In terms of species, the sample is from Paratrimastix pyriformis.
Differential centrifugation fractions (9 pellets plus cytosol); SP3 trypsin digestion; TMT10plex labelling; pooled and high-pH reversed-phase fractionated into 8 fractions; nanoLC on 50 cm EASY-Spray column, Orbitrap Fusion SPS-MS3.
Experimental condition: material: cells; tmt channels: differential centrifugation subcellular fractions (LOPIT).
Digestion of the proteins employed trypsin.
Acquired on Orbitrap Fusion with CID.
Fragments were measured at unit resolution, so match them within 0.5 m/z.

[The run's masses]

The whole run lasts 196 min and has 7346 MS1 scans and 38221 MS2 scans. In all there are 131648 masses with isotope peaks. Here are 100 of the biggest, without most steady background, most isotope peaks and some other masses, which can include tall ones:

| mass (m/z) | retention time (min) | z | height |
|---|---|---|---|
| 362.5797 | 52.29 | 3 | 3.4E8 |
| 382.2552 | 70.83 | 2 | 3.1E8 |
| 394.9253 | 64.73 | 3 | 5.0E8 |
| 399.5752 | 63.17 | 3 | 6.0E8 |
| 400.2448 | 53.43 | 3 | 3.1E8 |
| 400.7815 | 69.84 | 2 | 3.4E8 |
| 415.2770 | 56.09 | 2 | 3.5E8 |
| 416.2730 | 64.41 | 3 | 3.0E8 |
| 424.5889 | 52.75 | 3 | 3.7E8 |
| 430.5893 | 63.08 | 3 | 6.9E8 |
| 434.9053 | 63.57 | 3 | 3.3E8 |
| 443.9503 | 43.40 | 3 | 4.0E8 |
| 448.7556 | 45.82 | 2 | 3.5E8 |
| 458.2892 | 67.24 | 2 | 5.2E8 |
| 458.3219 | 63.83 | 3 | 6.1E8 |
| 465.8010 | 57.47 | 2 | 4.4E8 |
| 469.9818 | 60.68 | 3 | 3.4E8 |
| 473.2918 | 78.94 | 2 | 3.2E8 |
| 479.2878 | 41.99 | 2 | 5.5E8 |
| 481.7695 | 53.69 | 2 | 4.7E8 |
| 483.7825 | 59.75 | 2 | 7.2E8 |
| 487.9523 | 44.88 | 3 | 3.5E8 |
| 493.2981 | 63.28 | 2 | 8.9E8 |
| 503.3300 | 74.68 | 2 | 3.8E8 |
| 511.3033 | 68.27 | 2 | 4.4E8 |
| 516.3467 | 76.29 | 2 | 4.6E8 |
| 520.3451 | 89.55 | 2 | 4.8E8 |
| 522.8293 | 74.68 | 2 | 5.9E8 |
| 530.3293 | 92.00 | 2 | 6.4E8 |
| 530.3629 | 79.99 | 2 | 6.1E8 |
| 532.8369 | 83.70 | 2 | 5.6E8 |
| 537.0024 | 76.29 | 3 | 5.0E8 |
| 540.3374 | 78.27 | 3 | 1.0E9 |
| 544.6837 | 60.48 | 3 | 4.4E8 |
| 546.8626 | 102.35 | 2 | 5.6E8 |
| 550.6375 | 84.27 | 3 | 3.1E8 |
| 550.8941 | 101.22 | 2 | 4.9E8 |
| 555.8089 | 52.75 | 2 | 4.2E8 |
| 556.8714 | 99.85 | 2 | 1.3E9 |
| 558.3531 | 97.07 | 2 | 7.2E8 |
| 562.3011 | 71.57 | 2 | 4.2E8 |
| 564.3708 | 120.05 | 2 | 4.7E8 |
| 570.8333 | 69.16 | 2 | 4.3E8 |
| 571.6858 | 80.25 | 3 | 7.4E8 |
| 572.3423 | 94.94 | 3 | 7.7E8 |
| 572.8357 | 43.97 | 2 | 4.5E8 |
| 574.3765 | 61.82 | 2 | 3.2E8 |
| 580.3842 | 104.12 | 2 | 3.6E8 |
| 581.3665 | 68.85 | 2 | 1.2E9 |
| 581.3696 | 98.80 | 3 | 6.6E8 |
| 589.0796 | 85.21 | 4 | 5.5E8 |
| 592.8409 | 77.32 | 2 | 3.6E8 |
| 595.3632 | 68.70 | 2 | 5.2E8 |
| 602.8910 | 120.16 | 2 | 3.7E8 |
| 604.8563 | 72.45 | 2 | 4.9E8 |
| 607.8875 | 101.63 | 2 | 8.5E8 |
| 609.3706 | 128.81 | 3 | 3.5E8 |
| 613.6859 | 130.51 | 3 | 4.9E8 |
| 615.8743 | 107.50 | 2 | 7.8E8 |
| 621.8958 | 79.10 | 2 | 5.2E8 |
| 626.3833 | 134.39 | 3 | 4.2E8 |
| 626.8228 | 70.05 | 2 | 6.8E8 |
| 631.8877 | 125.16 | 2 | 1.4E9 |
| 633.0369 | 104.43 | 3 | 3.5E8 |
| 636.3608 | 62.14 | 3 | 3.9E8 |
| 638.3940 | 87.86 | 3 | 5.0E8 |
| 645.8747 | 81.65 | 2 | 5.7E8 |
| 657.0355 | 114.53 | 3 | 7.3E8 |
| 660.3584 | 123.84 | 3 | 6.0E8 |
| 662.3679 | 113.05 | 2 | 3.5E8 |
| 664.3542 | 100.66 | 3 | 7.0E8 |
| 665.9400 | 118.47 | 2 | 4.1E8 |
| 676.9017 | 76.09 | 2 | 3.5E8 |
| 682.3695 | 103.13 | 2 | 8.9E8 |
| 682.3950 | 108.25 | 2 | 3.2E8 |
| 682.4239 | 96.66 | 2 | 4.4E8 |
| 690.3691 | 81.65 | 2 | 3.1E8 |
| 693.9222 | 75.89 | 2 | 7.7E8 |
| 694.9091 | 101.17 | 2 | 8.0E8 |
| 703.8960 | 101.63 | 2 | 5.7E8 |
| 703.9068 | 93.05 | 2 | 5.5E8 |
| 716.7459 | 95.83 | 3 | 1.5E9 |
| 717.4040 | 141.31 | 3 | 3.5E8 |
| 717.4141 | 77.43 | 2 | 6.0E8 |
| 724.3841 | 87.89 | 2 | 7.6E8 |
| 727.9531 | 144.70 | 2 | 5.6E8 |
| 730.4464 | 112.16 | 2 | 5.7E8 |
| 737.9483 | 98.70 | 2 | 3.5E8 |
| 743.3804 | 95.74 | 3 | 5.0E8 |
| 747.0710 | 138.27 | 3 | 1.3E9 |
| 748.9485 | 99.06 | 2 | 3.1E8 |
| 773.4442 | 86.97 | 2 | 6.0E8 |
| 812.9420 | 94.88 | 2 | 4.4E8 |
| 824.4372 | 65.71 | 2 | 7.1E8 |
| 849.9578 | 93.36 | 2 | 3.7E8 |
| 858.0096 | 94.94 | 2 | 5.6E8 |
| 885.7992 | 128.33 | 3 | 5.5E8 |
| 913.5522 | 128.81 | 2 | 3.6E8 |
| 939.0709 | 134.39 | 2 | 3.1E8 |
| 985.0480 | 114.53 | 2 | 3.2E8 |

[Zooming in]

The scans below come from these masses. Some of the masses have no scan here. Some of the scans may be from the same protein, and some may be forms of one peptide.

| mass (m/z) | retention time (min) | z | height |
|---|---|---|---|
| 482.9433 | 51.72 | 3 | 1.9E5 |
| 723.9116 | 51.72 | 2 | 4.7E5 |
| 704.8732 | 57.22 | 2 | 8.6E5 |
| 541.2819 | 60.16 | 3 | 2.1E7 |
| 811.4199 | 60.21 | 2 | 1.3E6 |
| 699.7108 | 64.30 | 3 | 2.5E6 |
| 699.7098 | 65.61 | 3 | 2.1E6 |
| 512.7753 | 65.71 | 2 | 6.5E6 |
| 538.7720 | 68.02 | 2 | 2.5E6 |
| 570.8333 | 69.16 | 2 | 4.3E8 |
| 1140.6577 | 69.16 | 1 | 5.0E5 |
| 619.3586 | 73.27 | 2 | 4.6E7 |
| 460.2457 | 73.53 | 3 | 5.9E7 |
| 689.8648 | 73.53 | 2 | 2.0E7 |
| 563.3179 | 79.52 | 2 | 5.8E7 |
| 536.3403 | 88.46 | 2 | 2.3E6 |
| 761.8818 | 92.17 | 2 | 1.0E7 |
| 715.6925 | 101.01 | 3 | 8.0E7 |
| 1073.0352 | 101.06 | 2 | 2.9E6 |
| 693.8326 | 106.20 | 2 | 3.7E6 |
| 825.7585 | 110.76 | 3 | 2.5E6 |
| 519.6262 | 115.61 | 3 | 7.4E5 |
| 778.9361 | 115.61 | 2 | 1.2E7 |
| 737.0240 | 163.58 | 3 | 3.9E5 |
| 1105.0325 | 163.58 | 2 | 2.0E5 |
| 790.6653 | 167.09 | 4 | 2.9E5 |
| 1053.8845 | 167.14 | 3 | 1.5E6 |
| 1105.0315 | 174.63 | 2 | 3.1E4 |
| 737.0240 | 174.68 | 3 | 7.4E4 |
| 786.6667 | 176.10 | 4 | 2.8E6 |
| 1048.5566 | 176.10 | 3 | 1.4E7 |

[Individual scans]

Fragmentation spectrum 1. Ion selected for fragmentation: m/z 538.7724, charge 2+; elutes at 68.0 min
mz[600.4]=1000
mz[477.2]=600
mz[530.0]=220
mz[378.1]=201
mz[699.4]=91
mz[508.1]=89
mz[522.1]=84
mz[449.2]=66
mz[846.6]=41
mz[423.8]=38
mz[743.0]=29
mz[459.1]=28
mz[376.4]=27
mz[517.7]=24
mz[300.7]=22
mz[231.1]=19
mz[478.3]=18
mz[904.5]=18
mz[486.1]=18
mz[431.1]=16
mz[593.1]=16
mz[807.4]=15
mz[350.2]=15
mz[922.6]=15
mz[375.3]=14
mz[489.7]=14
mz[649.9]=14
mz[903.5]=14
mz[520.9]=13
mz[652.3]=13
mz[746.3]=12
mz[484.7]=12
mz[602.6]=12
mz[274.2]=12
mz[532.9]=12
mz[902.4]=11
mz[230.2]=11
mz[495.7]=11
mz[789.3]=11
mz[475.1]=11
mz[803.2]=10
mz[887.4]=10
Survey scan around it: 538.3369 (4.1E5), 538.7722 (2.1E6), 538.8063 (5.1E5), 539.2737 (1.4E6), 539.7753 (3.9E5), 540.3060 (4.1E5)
What each peak is: 300.7 (y5^2) | 378.1 (b3) | 423.8 (y7^2) | 449.2 (a4) | 459.1 (b4-H2O) | 477.2 (b4) | 478.3 (b4 iso1) | 530.0 (parent-H2O^2) | 600.4 (y5) | 699.4 (y6) | 846.6 (y7)
Peptide candidates:
1. DDFVPQTVR 99%
Protein: Beta-alanine synthase (PAPYR_7641, A0ABQ8UCJ0)

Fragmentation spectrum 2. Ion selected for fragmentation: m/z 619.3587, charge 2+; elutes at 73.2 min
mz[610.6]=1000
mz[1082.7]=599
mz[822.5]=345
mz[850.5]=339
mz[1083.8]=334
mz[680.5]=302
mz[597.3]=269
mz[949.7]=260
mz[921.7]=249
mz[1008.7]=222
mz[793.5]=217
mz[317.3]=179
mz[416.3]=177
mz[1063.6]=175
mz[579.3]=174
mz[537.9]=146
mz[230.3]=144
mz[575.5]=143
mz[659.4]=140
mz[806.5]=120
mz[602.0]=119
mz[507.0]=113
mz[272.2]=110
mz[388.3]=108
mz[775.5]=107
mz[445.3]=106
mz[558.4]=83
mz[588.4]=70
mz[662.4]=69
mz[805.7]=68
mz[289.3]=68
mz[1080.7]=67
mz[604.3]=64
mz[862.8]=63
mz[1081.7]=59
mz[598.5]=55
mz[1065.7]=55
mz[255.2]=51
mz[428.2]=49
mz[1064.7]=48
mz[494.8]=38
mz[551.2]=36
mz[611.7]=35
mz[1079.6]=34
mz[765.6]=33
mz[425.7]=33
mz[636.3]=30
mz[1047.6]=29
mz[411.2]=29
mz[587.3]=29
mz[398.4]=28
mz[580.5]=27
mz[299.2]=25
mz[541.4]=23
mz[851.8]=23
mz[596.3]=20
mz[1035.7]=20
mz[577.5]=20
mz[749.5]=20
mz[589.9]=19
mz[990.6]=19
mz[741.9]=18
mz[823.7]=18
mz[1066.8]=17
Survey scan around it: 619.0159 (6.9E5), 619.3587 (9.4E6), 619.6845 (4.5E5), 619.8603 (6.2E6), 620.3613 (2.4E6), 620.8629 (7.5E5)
What each peak is: 272.2 (y2-NH3) | 317.3 (b1) | 388.3 (y3 or a2) | 398.4 (b2-H2O) | 416.3 (b2) | 428.2 (y4-NH3) | 445.3 (y4) | 541.4 (y5-NH3) | 558.4 (y5) | 579.3 (b3) | 610.6 (parent-H2O^2) | 659.4 (y6) | 662.4 (b4-H2O) | 680.5 (b4) | 765.6 (a5) | 775.5 (b5-H2O) | 793.5 (b5) | 822.5 (y7) | 850.5 (b6) | 921.7 (y8) | 949.7 (b7) | 1063.6 (b8) | 1064.7 (b8 iso1)
Peptide candidates:
1. (+229.16)-SVYTIGVNR 99%
Protein: Beta-alanine synthase (PAPYR_7641, A0ABQ8UCJ0)

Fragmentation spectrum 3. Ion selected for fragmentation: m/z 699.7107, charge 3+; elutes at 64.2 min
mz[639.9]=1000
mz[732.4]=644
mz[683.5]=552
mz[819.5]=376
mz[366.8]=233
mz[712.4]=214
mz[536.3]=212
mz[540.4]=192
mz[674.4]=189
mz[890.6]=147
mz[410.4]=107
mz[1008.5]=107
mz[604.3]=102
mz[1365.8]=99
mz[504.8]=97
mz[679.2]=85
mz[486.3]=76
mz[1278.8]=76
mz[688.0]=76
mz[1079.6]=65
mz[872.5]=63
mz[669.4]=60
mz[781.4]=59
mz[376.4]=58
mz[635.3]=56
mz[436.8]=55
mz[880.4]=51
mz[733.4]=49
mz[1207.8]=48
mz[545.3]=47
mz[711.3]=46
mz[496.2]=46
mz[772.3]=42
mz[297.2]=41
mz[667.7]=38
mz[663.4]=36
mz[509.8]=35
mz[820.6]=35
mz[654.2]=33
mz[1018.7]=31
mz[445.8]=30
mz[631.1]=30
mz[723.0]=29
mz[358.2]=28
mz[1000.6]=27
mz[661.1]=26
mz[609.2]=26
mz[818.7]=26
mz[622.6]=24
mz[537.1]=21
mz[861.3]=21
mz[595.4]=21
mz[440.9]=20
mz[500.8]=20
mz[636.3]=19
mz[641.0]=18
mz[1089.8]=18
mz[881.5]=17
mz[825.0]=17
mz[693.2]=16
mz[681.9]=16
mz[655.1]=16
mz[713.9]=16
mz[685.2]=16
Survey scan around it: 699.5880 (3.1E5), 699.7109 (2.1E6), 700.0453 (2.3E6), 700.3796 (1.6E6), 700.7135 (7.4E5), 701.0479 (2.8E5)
What each peak is: 358.2 (b1) | 366.8 (y4^2) | 376.4 (y1) | 410.4 (y5^2) | 445.8 (y6^2) | 486.3 (b2) | 504.8 (b7^2) | 509.8 (y7^2) | 536.3 (y2) | 537.1 (y2 iso1) | 540.4 (b8^2) | 545.3 (y8^2) | 595.4 (b9-H2O^2) | 604.3 (b9^2) | 635.3 (y3) | 636.3 (y3 iso1) | 639.9 (b10^2) | 674.4 (b11-H2O^2) | 683.5 (b11^2) | 712.4 (b4) | 723.0 (b12-H2O^2) | 732.4 (y4) | 733.4 (y4 iso1) | 819.5 (y5) | 820.6 (y5 iso1) | 872.5 (y6-H2O) | 880.4 (b6) | 881.5 (b6 iso1) | 890.6 (y6) | 1000.6 (y7-H2O) | 1008.5 (b7) | 1018.7 (y7) | 1079.6 (b8) | 1089.8 (y8) | 1207.8 (b9) | 1278.8 (b10) | 1365.8 (b11)
Peptide candidates:
1. (+229.16)-QQPQ(+0.98)PAQAQASPVC(+57.02)K(+229.16) 85%
2. (+229.16)-Q(+0.98)QPQPAQAQASPVC(+57.02)K(+229.16) 5%
3. (+229.16)-QQ(+0.98)PQPAQAQASPVC(+57.02)K(+229.16) 5%
The peaks do not settle the modification site.
Protein: Beta-alanine synthase (PAPYR_7641, A0ABQ8UCJ0)

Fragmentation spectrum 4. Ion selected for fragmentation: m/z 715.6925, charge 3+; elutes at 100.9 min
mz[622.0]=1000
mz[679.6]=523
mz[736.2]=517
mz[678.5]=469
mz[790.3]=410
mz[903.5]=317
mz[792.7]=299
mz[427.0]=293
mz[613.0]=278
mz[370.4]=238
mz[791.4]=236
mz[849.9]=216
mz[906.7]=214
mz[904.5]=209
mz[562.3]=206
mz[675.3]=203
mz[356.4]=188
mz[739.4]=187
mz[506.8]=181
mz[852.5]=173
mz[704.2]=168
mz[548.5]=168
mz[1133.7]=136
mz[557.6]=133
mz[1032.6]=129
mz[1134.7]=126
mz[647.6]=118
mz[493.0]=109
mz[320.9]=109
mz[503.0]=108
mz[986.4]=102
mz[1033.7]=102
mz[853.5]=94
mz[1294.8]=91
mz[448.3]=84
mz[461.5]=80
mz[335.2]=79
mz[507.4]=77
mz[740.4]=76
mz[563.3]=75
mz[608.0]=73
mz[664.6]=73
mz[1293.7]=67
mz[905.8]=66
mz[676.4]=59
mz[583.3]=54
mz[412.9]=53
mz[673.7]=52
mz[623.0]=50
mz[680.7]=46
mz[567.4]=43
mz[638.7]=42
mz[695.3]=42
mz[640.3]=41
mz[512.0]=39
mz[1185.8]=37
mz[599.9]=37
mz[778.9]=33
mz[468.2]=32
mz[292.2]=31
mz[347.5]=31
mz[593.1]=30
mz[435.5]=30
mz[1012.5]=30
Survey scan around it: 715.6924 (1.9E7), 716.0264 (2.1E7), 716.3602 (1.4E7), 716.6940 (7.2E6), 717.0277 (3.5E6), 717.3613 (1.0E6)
What each peak is: 292.2 (b3^2) | 320.9 (b4^2) | 335.2 (y2) | 370.4 (b5^2) | 427.0 (b6^2) | 448.3 (y3) | 468.2 (b2) | 506.8 (b7^2) | 548.5 (b8-H2O^2) | 557.6 (b8^2) | 562.3 (y4) | 563.3 (y4 iso1) | 567.4 (y9^2) | 583.3 (b3) | 613.0 (b9-H2O^2) | 622.0 (b9^2) | 640.3 (b4) | 647.6 (y10^2) | 675.3 (y5) | 676.4 (y5 iso1) | 678.5 (b10^2) | 704.2 (y11^2) | 736.2 (b11^2) | 739.4 (b5) | 740.4 (b5 iso1) | 790.3 (y6) | 791.4 (y6 iso1) | 792.7 (b12^2) | 849.9 (b13^2) | 852.5 (b6) | 853.5 (b6 iso1) | 903.5 (y7) | 904.5 (y7 iso1) | 986.4 (b15^2) | 1012.5 (b7) | 1032.6 (y8) | 1033.7 (y8 iso1) | 1133.7 (y9)
Peptide candidates:
1. (+229.16)-THDGVLC(+57.02)TEIDLNLC(+57.02)R 99%
Protein: Beta-alanine synthase (PAPYR_7641, A0ABQ8UCJ0)

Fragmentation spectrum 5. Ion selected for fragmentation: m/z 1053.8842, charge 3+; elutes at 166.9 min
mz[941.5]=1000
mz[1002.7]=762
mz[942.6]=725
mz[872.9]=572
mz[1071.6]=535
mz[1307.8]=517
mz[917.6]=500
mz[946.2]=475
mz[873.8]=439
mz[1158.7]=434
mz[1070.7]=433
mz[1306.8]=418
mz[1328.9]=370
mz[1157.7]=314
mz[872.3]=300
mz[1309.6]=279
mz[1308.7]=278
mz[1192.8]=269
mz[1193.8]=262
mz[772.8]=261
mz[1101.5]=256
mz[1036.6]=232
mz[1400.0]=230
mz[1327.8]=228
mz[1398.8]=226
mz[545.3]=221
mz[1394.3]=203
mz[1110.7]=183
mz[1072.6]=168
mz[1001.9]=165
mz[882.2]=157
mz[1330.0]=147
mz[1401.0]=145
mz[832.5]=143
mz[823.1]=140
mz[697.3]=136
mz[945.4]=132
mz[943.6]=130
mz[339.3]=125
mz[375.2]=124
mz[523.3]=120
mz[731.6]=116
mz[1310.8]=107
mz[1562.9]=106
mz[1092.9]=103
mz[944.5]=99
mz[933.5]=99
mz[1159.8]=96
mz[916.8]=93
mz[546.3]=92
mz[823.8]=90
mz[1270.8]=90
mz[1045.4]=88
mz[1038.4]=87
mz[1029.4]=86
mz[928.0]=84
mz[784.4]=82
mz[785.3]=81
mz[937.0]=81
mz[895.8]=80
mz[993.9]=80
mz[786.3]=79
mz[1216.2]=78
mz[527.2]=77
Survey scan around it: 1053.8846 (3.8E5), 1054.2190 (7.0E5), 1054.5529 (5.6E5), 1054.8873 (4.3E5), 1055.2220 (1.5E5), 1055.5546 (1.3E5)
What each peak is: 375.2 (y3) | 545.3 (y5) | 546.3 (y5 iso1) | 731.6 (y6) | 823.1 (b14-H2O^2) | 941.5 (y8) | 942.6 (y8 iso1) | 1036.6 (b19-H2O^2) | 1070.7 (y9) | 1157.7 (y10) | 1158.7 (b21^2) | 1192.8 (b9) | 1270.8 (y11) | 1306.8 (b10) | 1307.8 (y25-H2O^2 or b23^2) | 1327.8 (y12) | 1398.8 (y13) | 1400.0 (y13 iso1)
Peptide candidates:
1. (+229.16)-ALNGAEM(+15.99)IFNPSATVAGLSEPLWGIEAR 90%
Protein: Beta-alanine synthase (PAPYR_7641, A0ABQ8UCJ0)

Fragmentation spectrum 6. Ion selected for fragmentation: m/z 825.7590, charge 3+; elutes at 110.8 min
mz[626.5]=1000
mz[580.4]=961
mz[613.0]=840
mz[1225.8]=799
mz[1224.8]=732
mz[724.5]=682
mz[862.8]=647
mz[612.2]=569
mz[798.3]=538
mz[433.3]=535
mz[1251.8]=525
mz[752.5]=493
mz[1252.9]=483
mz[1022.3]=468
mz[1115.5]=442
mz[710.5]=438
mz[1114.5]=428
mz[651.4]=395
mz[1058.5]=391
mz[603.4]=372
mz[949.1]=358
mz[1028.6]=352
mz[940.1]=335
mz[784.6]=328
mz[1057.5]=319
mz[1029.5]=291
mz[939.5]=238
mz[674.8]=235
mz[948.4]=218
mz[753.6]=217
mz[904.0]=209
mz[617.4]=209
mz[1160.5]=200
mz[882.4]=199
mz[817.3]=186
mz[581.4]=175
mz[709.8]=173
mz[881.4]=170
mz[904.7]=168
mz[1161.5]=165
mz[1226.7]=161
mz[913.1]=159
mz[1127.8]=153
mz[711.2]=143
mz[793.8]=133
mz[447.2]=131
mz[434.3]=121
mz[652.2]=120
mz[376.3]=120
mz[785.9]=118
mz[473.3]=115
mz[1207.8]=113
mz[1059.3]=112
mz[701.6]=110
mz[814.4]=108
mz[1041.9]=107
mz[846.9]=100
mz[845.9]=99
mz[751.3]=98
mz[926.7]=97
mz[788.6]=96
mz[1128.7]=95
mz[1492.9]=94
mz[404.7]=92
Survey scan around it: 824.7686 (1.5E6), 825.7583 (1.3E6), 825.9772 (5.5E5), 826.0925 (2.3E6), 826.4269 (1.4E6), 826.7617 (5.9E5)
What each peak is: 376.3 (y1) | 433.3 (y2) | 434.3 (y2 iso1) | 580.4 (y3) | 581.4 (y3 iso1) | 613.0 (y9^2) | 617.4 (b9-H2O^2) | 626.5 (b9^2) | 651.4 (y4) | 652.2 (y4 iso1) | 674.8 (b10^2) | 709.8 (y11^2) | 724.5 (b11^2) | 752.5 (y5) | 753.6 (y5 iso1) | 784.6 (b4) | 798.3 (b12^2) | 862.8 (b13^2) | 881.4 (y6) | 904.0 (b14-H2O^2) | 913.1 (b14^2) | 939.5 (b15-H2O^2) | 948.4 (b15^2) | 1022.3 (b16^2) | 1028.6 (y7) | 1029.5 (y7 iso1) | 1057.5 (b7) | 1114.5 (b8) | 1127.8 (y8) | 1128.7 (y8 iso1) | 1224.8 (y9) | 1251.8 (b9) | 1252.9 (b9 iso1)
Peptide candidates:
1. (+229.16)-YYVEGTDGHPVFETAFGK(+229.16) 99%
Protein: Beta-alanine synthase (PAPYR_7641, A0ABQ8UCJ0)

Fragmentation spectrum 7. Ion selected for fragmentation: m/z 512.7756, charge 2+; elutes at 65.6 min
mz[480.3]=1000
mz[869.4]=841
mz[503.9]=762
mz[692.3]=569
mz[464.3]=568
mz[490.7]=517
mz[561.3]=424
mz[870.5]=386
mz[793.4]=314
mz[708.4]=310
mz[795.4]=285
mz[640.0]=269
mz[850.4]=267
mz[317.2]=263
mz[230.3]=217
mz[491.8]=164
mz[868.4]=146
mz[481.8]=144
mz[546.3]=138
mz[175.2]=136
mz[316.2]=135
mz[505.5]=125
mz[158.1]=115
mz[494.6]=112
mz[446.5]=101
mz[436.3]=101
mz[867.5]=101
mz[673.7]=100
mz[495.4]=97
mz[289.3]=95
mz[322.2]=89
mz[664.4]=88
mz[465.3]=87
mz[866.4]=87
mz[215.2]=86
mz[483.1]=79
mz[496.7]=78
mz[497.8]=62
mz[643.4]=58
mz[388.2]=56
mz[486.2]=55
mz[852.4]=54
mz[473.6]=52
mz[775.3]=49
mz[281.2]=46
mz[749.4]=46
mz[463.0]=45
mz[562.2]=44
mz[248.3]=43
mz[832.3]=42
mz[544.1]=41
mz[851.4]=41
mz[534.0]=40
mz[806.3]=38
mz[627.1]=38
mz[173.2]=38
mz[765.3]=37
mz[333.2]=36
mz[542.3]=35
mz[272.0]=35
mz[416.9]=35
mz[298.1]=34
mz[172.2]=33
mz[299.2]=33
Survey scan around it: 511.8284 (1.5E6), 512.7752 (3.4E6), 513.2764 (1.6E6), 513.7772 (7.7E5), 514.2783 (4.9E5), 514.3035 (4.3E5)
What each peak is: 158.1 (y1-NH3) | 175.2 (y1) | 215.2 (y2-NH3) | 281.2 (y5^2) | 289.3 (a1) | 316.2 (y3-NH3) | 317.2 (b1) | 333.2 (y3) | 436.3 (a2) | 464.3 (y4 or b2) | 503.9 (parent-H2O^2) | 561.3 (y5 or b3) | 664.4 (a4) | 692.3 (b4) | 708.4 (y6) | 775.3 (b5-H2O) | 793.4 (b5) | 850.4 (b6) | 851.4 (b6 iso1)
Peptide candidates:
1. (+229.16)-SFPMTGR 99%
Protein: Beta-alanine synthase (PAPYR_7641, A0ABQ8UCJ0)

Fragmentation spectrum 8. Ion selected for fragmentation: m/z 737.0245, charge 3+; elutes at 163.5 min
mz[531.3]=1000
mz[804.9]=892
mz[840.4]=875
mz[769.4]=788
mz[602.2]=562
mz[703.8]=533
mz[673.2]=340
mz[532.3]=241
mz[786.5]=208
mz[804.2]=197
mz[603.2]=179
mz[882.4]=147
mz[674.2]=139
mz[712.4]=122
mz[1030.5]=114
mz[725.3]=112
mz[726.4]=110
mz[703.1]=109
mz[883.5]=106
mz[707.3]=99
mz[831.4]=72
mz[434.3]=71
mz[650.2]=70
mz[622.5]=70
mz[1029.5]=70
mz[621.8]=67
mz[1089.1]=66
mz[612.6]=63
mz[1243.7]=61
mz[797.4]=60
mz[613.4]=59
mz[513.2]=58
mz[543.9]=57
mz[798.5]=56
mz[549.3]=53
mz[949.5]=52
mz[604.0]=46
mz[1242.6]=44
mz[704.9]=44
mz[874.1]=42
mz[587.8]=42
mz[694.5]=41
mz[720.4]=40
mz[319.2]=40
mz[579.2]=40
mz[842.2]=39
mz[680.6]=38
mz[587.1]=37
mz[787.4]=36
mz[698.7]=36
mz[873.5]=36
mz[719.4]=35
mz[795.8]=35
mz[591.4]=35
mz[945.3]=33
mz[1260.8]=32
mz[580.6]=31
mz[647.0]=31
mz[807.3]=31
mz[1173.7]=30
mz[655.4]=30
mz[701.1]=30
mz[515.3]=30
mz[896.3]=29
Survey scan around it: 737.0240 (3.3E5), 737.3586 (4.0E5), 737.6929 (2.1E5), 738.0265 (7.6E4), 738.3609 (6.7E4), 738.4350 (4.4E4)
What each peak is: 319.2 (y3) | 434.3 (y4) | 531.3 (y5) | 532.3 (y5 iso1) | 549.3 (b3) | 602.2 (y6) | 603.2 (y6 iso1) | 673.2 (y7) | 674.2 (y7 iso1) | 707.3 (a4) | 712.4 (b10^2) | 769.4 (b11^2) | 786.5 (y8) | 787.4 (y8 iso1) | 804.9 (b12^2) | 840.4 (b13^2) | 882.4 (b5) | 883.5 (b5 iso1) | 949.5 (y9) | 1029.5 (b6) | 1173.7 (b8) | 1242.6 (b9-H2O) | 1260.8 (b9)
Peptide candidates:
1. (+229.16)-DFGWFFGSSYLAAPN(+0.98)GSR 95%
Protein: Beta-alanine synthase (PAPYR_7641, A0ABQ8UCJ0)

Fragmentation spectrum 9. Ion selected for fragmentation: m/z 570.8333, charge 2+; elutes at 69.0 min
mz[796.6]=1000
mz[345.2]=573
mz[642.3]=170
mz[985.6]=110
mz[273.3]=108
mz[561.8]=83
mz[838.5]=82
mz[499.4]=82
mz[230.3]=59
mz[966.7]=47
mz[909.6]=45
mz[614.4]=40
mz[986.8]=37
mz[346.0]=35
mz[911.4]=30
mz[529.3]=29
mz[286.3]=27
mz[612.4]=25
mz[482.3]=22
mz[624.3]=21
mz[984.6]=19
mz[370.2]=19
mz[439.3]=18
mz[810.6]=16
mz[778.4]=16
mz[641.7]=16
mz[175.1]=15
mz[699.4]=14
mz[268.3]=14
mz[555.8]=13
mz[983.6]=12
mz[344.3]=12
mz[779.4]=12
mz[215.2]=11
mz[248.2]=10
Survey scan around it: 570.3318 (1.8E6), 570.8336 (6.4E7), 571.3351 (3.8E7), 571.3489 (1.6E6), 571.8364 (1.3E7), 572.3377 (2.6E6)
What each peak is: 175.1 (y1) | 286.3 (y3-NH3) | 345.2 (b1) | 482.3 (y5-NH3) | 499.4 (y5) | 529.3 (b3) | 561.8 (parent-H2O^2) | 612.4 (y6) | 614.4 (a4) | 624.3 (b4-H2O) | 642.3 (b4) | 796.6 (y8) | 838.5 (b6) | 909.6 (b7) | 966.7 (b8)
Peptide candidates:
1. (+229.16)-DPSLPVAGR 99%
Protein: Beta-alanine synthase (PAPYR_7641, A0ABQ8UCJ0)

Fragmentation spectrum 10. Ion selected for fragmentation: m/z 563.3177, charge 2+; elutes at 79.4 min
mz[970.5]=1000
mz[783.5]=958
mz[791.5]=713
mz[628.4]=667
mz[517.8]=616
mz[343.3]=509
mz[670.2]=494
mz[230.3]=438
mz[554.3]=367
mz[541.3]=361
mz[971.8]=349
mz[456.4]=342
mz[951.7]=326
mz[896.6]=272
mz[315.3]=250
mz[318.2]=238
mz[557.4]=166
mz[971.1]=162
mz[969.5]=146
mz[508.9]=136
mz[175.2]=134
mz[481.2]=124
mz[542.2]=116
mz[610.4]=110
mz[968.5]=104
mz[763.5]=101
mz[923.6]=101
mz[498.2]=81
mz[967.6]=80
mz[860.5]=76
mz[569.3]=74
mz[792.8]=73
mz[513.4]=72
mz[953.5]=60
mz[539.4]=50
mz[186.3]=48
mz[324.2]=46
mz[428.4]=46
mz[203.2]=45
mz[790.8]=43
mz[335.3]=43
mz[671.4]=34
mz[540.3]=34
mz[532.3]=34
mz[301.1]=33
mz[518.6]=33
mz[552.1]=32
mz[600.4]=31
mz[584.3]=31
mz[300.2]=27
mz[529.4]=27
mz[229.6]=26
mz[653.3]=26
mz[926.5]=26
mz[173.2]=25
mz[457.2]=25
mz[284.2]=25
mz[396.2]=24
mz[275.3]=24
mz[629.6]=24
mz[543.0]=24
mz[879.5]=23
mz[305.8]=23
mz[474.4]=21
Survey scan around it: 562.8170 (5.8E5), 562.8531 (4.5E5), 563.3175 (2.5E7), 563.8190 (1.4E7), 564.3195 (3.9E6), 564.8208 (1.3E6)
What each peak is: 175.2 (y1) | 315.3 (a1) | 318.2 (y2-NH3) | 335.3 (y2) | 343.3 (b1) | 428.4 (a2) | 456.4 (b2) | 457.2 (b2 iso1) | 481.2 (y3-NH3) | 498.2 (y3) | 529.4 (a3) | 539.4 (b3-H2O) | 554.3 (parent-H2O^2) | 557.4 (b3) | 569.3 (y4) | 600.4 (a4) | 610.4 (b4-H2O) | 628.4 (b4) | 629.6 (b4 iso1) | 653.3 (y5-NH3) | 670.2 (y5) | 671.4 (y5 iso1) | 763.5 (a5) | 783.5 (y6) | 791.5 (b5) | 951.7 (b6)
Peptide candidates:
1. (+229.16)-LLTAYC(+57.02)R 99%
Protein: Beta-alanine synthase (PAPYR_7641, A0ABQ8UCJ0)

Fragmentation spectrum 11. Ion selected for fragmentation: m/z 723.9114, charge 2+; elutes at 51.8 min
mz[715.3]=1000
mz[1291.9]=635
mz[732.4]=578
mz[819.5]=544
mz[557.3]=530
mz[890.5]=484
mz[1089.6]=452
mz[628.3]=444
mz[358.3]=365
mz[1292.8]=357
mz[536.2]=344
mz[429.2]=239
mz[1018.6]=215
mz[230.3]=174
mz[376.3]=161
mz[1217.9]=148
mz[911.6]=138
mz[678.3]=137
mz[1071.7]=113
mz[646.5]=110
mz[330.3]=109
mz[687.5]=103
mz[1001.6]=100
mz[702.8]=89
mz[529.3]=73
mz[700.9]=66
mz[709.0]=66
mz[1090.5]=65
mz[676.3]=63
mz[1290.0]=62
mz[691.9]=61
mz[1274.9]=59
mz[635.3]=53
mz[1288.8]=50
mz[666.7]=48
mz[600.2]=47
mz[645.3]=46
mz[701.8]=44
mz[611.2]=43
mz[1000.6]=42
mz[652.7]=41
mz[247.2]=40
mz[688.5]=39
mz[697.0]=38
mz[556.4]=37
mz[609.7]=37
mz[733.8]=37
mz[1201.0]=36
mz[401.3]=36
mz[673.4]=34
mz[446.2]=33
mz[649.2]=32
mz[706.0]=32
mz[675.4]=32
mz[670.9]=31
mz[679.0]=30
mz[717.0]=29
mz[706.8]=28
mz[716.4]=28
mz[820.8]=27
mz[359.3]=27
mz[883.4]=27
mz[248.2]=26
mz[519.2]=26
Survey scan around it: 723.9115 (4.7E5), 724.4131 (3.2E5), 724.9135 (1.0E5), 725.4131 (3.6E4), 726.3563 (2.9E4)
Against scan 3, the neutral mass is about 650.30 Da lighter. Recurring here: that scan's y1, y2, y3, y4, y5, y6, y7 and y8. Moved by the same mass: that scan's b8 to 429.2 (b2 here), b9 to 557.3 (b3 here), b10 to 628.3 (b4 here).
What each peak is: 330.3 (a1) | 358.3 (b1) | 376.3 (y1) | 429.2 (b2) | 519.2 (y2-NH3) | 529.3 (a3) | 536.2 (y2) | 557.3 (b3) | 628.3 (b4) | 635.3 (y3) | 687.5 (a5) | 732.4 (y4) | 819.5 (y5) | 890.5 (y6) | 911.6 (b7) | 1000.6 (y7-H2O) | 1001.6 (y7-NH3) | 1018.6 (y7) | 1071.7 (b8 or y8-H2O) | 1089.6 (y8) | 1090.5 (y8 iso1)
Peptide candidates:
1. (+229.16)-QAQASPVC(+57.02)K(+229.16) 99%
Protein: Beta-alanine synthase (PAPYR_7641, A0ABQ8UCJ0)

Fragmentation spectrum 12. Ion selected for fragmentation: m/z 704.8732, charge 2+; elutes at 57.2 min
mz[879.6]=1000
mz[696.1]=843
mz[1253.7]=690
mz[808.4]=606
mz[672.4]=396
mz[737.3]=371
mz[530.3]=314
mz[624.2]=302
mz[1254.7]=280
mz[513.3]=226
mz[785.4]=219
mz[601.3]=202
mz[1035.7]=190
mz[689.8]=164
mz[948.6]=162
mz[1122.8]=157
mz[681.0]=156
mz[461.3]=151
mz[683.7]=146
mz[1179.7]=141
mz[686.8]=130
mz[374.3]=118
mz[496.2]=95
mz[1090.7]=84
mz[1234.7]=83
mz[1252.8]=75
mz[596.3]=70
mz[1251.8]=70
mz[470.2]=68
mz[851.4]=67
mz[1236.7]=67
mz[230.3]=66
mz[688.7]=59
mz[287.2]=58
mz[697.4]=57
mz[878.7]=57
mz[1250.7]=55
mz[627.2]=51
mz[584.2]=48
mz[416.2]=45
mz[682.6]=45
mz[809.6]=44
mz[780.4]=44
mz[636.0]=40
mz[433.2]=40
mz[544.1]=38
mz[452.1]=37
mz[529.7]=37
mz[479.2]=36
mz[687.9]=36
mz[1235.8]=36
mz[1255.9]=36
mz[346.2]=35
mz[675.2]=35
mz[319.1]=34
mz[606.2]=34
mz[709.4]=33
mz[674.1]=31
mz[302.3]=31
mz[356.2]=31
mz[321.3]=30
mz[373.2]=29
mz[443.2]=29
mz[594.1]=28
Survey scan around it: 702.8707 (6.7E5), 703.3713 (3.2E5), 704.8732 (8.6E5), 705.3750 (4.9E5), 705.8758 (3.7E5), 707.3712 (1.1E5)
What each peak is: 287.2 (b1) | 302.3 (y3-NH3) | 319.1 (y3) | 346.2 (a2) | 356.2 (b2-H2O) | 374.3 (b2) | 416.2 (y4-NH3) | 443.2 (b3-H2O) | 461.3 (b3) | 513.3 (y5-NH3) | 530.3 (y5) | 596.3 (a4) | 601.3 (y6) | 624.2 (b4) | 672.4 (y7) | 696.1 (parent-H2O^2) | 709.4 (a5) | 737.3 (b5) | 785.4 (y8) | 808.4 (b6) | 809.6 (b6 iso1) | 879.6 (b7) | 948.6 (y9) | 1035.7 (y10) | 1090.7 (b9) | 1122.8 (y11) | 1234.7 (b11) | 1235.8 (b11 iso1)
Peptide candidates:
1. (+229.16)-GSSYLAAPNGSR 99%
Protein: Beta-alanine synthase (PAPYR_7641, A0ABQ8UCJ0)

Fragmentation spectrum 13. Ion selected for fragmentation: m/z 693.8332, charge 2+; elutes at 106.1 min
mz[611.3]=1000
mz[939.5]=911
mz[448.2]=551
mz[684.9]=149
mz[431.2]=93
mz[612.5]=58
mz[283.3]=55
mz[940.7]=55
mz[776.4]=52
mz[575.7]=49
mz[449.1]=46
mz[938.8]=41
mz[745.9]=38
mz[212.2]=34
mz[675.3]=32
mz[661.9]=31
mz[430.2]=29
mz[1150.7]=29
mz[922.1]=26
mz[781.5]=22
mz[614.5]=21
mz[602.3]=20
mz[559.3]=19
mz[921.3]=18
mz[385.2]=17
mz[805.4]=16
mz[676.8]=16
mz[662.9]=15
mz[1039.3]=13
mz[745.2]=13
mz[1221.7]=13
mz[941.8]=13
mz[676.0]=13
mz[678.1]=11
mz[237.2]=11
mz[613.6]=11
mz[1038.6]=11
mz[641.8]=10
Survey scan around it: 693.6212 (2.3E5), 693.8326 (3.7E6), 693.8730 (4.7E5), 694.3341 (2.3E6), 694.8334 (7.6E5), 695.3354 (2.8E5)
What each peak is: 237.2 (y2) | 430.2 (y4-H2O) | 431.2 (y4-NH3) | 448.2 (y4) | 449.1 (y4 iso1) | 611.3 (y5) | 612.5 (y5 iso1) | 675.3 (b4) | 684.9 (parent-H2O^2) | 776.4 (b5) | 939.5 (b6) | 1150.7 (b8)
Peptide candidates:
1. (+229.16)-VGC(+57.02)ETYPNAF 99%
Protein: Beta-alanine synthase (PAPYR_7641, A0ABQ8UCJ0)

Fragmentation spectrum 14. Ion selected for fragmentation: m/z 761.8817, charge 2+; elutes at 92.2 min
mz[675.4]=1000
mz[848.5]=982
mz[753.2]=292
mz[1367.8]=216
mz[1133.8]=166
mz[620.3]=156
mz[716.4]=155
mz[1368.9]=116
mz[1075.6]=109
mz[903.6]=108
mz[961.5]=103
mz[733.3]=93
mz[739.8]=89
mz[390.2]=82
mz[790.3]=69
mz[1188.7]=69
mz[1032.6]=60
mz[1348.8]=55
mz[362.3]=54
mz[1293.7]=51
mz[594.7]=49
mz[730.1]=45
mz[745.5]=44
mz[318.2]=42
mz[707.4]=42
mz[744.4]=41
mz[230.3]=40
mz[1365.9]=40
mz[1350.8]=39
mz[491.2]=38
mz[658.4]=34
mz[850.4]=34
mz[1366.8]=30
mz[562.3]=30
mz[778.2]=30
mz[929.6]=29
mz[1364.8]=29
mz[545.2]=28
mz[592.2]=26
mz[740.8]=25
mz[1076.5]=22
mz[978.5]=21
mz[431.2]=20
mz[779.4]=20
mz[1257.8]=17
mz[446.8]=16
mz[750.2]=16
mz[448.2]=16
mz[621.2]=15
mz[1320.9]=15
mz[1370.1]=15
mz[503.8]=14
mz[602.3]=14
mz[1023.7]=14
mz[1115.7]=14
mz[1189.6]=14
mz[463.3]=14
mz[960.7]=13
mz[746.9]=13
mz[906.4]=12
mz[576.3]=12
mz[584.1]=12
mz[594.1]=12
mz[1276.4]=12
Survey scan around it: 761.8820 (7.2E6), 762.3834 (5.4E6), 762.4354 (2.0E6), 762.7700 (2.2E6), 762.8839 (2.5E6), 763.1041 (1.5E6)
Relative to scan 4, this peptide measures about 622.31 Da lighter. The peaks in common include scan 4's y4, y5, y6, y7, y8 and y9. Shifted by that mass: that scan's b7 to 390.2 (b1 here).
What each peak is: 318.2 (y2-NH3) | 362.3 (a1) | 390.2 (b1) | 431.2 (y3-NH3) | 491.2 (b2) | 545.2 (y4-NH3) | 562.3 (y4) | 592.2 (a3) | 620.3 (b3) | 621.2 (b3 iso1) | 658.4 (y5-NH3) | 675.4 (y5) | 716.4 (b4-NH3) | 733.3 (b4) | 753.2 (parent-H2O^2) | 790.3 (y6) | 848.5 (b5) | 903.6 (y7) | 961.5 (b6) | 1032.6 (y8) | 1075.6 (b7) | 1076.5 (b7 iso1) | 1133.8 (y9) | 1188.7 (b8) | 1189.6 (b8 iso1) | 1348.8 (b9)
Peptide candidates:
1. (+229.16)-C(+57.02)TEIDLNLC(+57.02)R 99%
Protein: Beta-alanine synthase (PAPYR_7641, A0ABQ8UCJ0)

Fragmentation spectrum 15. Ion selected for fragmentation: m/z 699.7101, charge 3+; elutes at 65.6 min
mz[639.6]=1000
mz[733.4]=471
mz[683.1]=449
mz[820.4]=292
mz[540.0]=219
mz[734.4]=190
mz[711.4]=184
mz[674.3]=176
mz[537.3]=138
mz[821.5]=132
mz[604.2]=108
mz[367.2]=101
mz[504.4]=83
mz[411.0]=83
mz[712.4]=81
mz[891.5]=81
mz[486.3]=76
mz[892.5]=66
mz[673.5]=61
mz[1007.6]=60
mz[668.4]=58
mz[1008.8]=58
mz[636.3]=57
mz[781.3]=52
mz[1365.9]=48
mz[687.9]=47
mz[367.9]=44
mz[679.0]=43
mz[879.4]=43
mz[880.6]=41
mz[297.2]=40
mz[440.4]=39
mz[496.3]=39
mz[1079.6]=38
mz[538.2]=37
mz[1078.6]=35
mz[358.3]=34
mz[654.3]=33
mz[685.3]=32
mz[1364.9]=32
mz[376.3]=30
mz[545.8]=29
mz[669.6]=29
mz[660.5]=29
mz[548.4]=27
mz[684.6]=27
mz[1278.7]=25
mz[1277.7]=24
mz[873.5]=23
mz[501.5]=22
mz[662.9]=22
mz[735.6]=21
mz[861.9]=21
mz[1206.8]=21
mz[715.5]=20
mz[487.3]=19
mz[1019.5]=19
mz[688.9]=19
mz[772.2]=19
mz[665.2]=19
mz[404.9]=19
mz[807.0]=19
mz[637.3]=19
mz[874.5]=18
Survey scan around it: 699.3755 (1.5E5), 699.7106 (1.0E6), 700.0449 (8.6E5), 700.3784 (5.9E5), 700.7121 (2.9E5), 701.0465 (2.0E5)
What each peak is: nothing assigned
Peptide candidates: none found

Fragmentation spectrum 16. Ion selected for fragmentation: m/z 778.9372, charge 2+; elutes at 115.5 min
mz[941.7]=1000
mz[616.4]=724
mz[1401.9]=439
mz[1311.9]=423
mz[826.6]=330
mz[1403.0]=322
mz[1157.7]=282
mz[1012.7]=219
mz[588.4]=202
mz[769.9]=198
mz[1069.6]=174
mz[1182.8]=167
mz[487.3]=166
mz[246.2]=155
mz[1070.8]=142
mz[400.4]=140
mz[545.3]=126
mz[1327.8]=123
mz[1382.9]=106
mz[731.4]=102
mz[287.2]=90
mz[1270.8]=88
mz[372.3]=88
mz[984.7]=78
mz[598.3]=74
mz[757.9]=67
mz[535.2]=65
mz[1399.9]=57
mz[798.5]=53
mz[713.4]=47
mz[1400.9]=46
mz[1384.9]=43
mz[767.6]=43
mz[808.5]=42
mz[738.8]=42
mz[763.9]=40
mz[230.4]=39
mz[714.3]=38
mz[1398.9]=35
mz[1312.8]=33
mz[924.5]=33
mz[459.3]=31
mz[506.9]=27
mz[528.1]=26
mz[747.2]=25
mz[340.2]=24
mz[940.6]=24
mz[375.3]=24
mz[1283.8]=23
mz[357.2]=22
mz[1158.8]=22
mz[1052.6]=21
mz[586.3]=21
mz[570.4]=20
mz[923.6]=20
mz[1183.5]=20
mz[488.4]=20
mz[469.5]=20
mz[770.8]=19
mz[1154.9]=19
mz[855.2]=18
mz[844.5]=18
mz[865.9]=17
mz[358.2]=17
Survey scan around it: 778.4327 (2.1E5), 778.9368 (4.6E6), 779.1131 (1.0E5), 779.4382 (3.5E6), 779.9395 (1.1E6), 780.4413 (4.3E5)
Against scan 5, this peptide measures about 1602.77 Da lighter. Shared peaks include that scan's y3, y5, y6, y8, y10 and y11.
What each peak is: 246.2 (y2) | 287.2 (b1) | 372.3 (a2) | 375.3 (y3) | 400.4 (b2) | 459.3 (a3) | 487.3 (b3) | 545.3 (y5) | 588.4 (a4) | 598.3 (b4-H2O) | 616.4 (b4) | 731.4 (y6) | 769.9 (parent-H2O^2) | 798.5 (a6) | 808.5 (b6-H2O) | 826.6 (b6) | 923.6 (y8-H2O) | 924.5 (y8-NH3) | 941.7 (y8) | 984.7 (a7) | 1012.7 (b7) | 1052.6 (y9-H2O) | 1069.6 (b8) | 1157.7 (y10) | 1158.8 (y10 iso1) | 1182.8 (b9) | 1270.8 (y11) | 1283.8 (a10) | 1311.9 (b10) | 1312.8 (b10 iso1) | 1382.9 (b11)
Peptide candidates:
1. (+229.16)-GLSEPLWGIEAR 99%
Protein: Beta-alanine synthase (PAPYR_7641, A0ABQ8UCJ0)

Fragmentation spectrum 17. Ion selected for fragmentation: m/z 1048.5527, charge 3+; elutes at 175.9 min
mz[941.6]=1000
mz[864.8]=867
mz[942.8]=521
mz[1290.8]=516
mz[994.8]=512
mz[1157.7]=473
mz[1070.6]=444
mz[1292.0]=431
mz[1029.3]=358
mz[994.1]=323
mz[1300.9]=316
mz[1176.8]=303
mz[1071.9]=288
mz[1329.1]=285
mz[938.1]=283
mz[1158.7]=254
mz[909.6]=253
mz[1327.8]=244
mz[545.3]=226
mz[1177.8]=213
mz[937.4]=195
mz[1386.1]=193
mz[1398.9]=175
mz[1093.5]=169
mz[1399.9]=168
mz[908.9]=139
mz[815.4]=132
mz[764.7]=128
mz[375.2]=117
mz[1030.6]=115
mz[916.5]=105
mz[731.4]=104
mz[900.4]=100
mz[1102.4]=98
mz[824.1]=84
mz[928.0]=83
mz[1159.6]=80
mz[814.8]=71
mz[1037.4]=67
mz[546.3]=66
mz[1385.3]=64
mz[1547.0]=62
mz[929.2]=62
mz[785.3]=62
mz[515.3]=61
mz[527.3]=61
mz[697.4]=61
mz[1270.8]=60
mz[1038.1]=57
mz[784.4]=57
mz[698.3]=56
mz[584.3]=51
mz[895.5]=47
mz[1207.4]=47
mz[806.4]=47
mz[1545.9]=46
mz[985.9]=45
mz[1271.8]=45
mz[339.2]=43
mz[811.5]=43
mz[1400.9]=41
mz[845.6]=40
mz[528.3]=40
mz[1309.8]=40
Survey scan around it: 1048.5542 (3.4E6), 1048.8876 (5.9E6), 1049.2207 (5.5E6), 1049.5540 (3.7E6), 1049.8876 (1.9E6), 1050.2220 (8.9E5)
Against scan 5, this peptide measures about 15.99 Da lighter. Recurring here: that scan's y5, y6, y8, y9, y10, y11, y12 and y13. Moved by the same mass: that scan's b9 to 1176.8, b10 to 1290.8.
What each peak is: 375.2 (y3) | 527.3 (y5-H2O) | 545.3 (y5) | 546.3 (y5 iso1) | 731.4 (y6) | 824.1 (b14^2) | 864.8 (b15-H2O^2) | 908.9 (b16^2) | 916.5 (b7) | 937.4 (b17^2) | 941.6 (y8) | 994.1 (b18^2) | 1070.6 (y9) | 1102.4 (b20^2) | 1157.7 (y10) | 1176.8 (b9) | 1177.8 (b9 iso1) | 1207.4 (b22^2) | 1270.8 (y11) | 1271.8 (y11 iso1) | 1290.8 (b10) | 1292.0 (b10 iso1) | 1309.8 (y12-H2O) | 1327.8 (y12) | 1329.1 (b24^2) | 1385.3 (b25^2) | 1398.9 (y13) | 1399.9 (y13 iso1) | 1545.9 (b13)
Peptide candidates:
1. (+229.16)-ALNGAEMIFNPSATVAGLSEPLWGIEAR 99%
Protein: Beta-alanine synthase (PAPYR_7641, A0ABQ8UCJ0)

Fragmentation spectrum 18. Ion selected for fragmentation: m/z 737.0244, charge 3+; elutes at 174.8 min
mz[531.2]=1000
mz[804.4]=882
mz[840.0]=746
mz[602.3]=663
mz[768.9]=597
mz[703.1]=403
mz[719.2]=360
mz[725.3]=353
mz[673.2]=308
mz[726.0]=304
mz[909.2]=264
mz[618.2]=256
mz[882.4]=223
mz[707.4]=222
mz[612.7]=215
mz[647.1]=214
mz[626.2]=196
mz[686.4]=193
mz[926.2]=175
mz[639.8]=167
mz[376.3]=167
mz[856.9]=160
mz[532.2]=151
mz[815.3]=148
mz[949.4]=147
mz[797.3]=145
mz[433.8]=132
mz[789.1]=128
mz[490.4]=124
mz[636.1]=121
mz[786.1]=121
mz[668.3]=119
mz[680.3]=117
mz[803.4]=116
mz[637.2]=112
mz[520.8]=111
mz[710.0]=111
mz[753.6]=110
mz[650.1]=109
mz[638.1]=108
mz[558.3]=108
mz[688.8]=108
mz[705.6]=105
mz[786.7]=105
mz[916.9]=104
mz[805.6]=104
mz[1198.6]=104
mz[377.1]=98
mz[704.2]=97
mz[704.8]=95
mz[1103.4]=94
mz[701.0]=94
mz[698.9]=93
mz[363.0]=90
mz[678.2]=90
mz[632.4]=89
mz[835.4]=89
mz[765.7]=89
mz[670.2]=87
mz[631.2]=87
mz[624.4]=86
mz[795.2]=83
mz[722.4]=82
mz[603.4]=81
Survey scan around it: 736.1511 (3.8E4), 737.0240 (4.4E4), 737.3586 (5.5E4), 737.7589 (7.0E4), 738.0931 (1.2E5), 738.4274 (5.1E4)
The same precursor as scan 8, but 11 min later. The peaks in common include that scan's b5, b11^2, b13^2, y5, y6, y7 and y9.
What each peak is: 531.2 (y5) | 532.2 (y5 iso1) | 602.3 (y6) | 603.4 (y6 iso1) | 673.2 (y7) | 768.9 (b11^2) | 804.4 (b12^2) | 840.0 (b13^2) | 882.4 (b5) | 949.4 (y9)
Peptide candidates:
1. (+229.16)-DFGWFFGSSYLAAPN(+0.98)GSR 85%
2. something else 15%
Protein: Beta-alanine synthase (PAPYR_7641, A0ABQ8UCJ0)

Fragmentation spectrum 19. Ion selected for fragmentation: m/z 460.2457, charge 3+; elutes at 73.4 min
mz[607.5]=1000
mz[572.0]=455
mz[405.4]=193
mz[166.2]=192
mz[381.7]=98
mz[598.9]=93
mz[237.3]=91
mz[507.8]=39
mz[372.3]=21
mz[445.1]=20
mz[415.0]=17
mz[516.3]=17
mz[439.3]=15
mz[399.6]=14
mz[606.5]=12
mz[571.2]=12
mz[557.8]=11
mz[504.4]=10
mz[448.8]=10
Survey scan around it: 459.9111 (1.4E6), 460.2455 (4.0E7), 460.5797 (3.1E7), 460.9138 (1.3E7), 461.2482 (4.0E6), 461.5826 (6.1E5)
What each peak is: 166.2 (y1) | 237.3 (y2) | 381.7 (b7^3) | 405.4 (b8^3) | 507.8 (b6^2) | 572.0 (b7^2) | 607.5 (b8^2)
Peptide candidates:
1. (+229.16)-HHPLNWQAF 99%
Protein: Beta-alanine synthase (PAPYR_7641, A0ABQ8UCJ0)

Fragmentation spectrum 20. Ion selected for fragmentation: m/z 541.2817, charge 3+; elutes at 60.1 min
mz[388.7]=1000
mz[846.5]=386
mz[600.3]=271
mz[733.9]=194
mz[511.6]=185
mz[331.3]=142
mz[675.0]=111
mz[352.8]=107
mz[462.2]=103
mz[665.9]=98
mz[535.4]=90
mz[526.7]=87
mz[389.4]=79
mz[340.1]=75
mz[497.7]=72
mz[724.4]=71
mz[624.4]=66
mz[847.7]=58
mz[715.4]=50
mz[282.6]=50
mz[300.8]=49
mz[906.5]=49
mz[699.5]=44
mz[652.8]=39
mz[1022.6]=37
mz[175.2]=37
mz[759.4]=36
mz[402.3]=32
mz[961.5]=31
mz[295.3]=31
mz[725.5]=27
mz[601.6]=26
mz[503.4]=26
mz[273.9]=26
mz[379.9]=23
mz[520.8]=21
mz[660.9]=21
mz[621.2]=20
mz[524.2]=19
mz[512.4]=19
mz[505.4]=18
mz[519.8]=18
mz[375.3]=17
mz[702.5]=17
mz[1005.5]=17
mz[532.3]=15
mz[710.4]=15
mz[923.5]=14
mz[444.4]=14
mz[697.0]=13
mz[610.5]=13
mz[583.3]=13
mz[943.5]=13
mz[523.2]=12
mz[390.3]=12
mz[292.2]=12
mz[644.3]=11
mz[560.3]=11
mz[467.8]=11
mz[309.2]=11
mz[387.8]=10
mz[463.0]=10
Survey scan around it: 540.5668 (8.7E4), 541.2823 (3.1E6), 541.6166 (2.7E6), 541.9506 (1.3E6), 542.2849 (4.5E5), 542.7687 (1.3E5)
Relative to scan 1, the neutral mass is about 545.29 Da heavier. Recurring here: scan 1's y5, y5^2, y6 and y7. Moved by the same mass: that scan's b4 to 1022.6 (b6 here).
What each peak is: 175.2 (y1) | 300.8 (y5^2) | 331.3 (b3^2) | 388.7 (b4^2) | 462.2 (b5^2) | 503.4 (y4) | 511.6 (b6^2) | 535.4 (parent-H2O^3) | 600.3 (y5) | 624.4 (b8^2) | 665.9 (b9-H2O^2) | 675.0 (b9^2) | 699.5 (y6) | 715.4 (b10-H2O^2) | 724.4 (b10^2) | 759.4 (b4-NH3) | 846.5 (y7) | 906.5 (b5-NH3) | 961.5 (y8) | 1022.6 (b6)
Peptide candidates:
1. (+229.16)-C(+57.02)RDDFVPQTVR 99%
Protein: Beta-alanine synthase (PAPYR_7641, A0ABQ8UCJ0)

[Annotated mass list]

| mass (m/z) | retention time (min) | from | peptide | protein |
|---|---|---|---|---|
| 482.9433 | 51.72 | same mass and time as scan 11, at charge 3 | (+229.16)-QAQASPVC(+57.02)K(+229.16) | Beta-alanine synthase (A0ABQ8UCJ0) |
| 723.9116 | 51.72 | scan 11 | (+229.16)-QAQASPVC(+57.02)K(+229.16) | Beta-alanine synthase (A0ABQ8UCJ0) |
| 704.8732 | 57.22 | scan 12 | (+229.16)-GSSYLAAPNGSR | Beta-alanine synthase (A0ABQ8UCJ0) |
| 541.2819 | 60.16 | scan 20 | (+229.16)-C(+57.02)RDDFVPQTVR | Beta-alanine synthase (A0ABQ8UCJ0) |
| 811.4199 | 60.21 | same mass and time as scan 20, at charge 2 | (+229.16)-C(+57.02)RDDFVPQTVR | Beta-alanine synthase (A0ABQ8UCJ0) |
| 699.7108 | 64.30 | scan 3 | (+229.16)-QQPQ(+0.98)PAQAQASPVC(+57.02)K(+229.16) (site uncertain) | Beta-alanine synthase (A0ABQ8UCJ0) |
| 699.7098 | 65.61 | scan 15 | unassigned | - |
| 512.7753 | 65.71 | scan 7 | (+229.16)-SFPMTGR | Beta-alanine synthase (A0ABQ8UCJ0) |
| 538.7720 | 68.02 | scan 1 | DDFVPQTVR | Beta-alanine synthase (A0ABQ8UCJ0) |
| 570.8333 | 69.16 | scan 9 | (+229.16)-DPSLPVAGR | Beta-alanine synthase (A0ABQ8UCJ0) |
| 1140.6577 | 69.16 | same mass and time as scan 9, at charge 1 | (+229.16)-DPSLPVAGR | Beta-alanine synthase (A0ABQ8UCJ0) |
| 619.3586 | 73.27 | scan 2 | (+229.16)-SVYTIGVNR | Beta-alanine synthase (A0ABQ8UCJ0) |
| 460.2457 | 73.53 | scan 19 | (+229.16)-HHPLNWQAF | Beta-alanine synthase (A0ABQ8UCJ0) |
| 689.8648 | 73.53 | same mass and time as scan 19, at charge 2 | (+229.16)-HHPLNWQAF | Beta-alanine synthase (A0ABQ8UCJ0) |
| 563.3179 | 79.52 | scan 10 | (+229.16)-LLTAYC(+57.02)R | Beta-alanine synthase (A0ABQ8UCJ0) |
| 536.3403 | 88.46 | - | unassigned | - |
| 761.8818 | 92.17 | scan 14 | (+229.16)-C(+57.02)TEIDLNLC(+57.02)R | Beta-alanine synthase (A0ABQ8UCJ0) |
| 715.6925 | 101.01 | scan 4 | (+229.16)-THDGVLC(+57.02)TEIDLNLC(+57.02)R | Beta-alanine synthase (A0ABQ8UCJ0) |
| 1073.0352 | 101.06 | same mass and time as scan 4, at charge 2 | (+229.16)-THDGVLC(+57.02)TEIDLNLC(+57.02)R | Beta-alanine synthase (A0ABQ8UCJ0) |
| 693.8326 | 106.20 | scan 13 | (+229.16)-VGC(+57.02)ETYPNAF | Beta-alanine synthase (A0ABQ8UCJ0) |
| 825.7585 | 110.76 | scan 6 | (+229.16)-YYVEGTDGHPVFETAFGK(+229.16) | Beta-alanine synthase (A0ABQ8UCJ0) |
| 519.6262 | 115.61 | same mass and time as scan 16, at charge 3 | (+229.16)-GLSEPLWGIEAR | Beta-alanine synthase (A0ABQ8UCJ0) |
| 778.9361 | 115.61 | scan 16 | (+229.16)-GLSEPLWGIEAR | Beta-alanine synthase (A0ABQ8UCJ0) |
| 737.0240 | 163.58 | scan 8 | (+229.16)-DFGWFFGSSYLAAPN(+0.98)GSR | Beta-alanine synthase (A0ABQ8UCJ0) |
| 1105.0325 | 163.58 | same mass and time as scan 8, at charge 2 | (+229.16)-DFGWFFGSSYLAAPN(+0.98)GSR | Beta-alanine synthase (A0ABQ8UCJ0) |
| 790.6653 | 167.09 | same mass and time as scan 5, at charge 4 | (+229.16)-ALNGAEM(+15.99)IFNPSATVAGLSEPLWGIEAR | Beta-alanine synthase (A0ABQ8UCJ0) |
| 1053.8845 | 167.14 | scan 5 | (+229.16)-ALNGAEM(+15.99)IFNPSATVAGLSEPLWGIEAR | Beta-alanine synthase (A0ABQ8UCJ0) |
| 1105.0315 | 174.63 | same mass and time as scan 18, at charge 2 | (+229.16)-DFGWFFGSSYLAAPN(+0.98)GSR | Beta-alanine synthase (A0ABQ8UCJ0) |
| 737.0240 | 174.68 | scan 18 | (+229.16)-DFGWFFGSSYLAAPN(+0.98)GSR | Beta-alanine synthase (A0ABQ8UCJ0) |
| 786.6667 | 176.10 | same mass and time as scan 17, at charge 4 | (+229.16)-ALNGAEMIFNPSATVAGLSEPLWGIEAR | Beta-alanine synthase (A0ABQ8UCJ0) |
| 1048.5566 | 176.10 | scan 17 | (+229.16)-ALNGAEMIFNPSATVAGLSEPLWGIEAR | Beta-alanine synthase (A0ABQ8UCJ0) |

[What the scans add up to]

- Scans 1, 2, 3, 4, 5, 6, 7, 8, 9, 10, 11, 12, 13, 14, 16, 17, 18, 19 and 20: 17 peptides of Beta-alanine synthase (PAPYR_7641, A0ABQ8UCJ0). These scans cover residues 213-230, 240-276, 283-301, 312-329, 336-351, 358-364 and 371-410 of its 410 residues.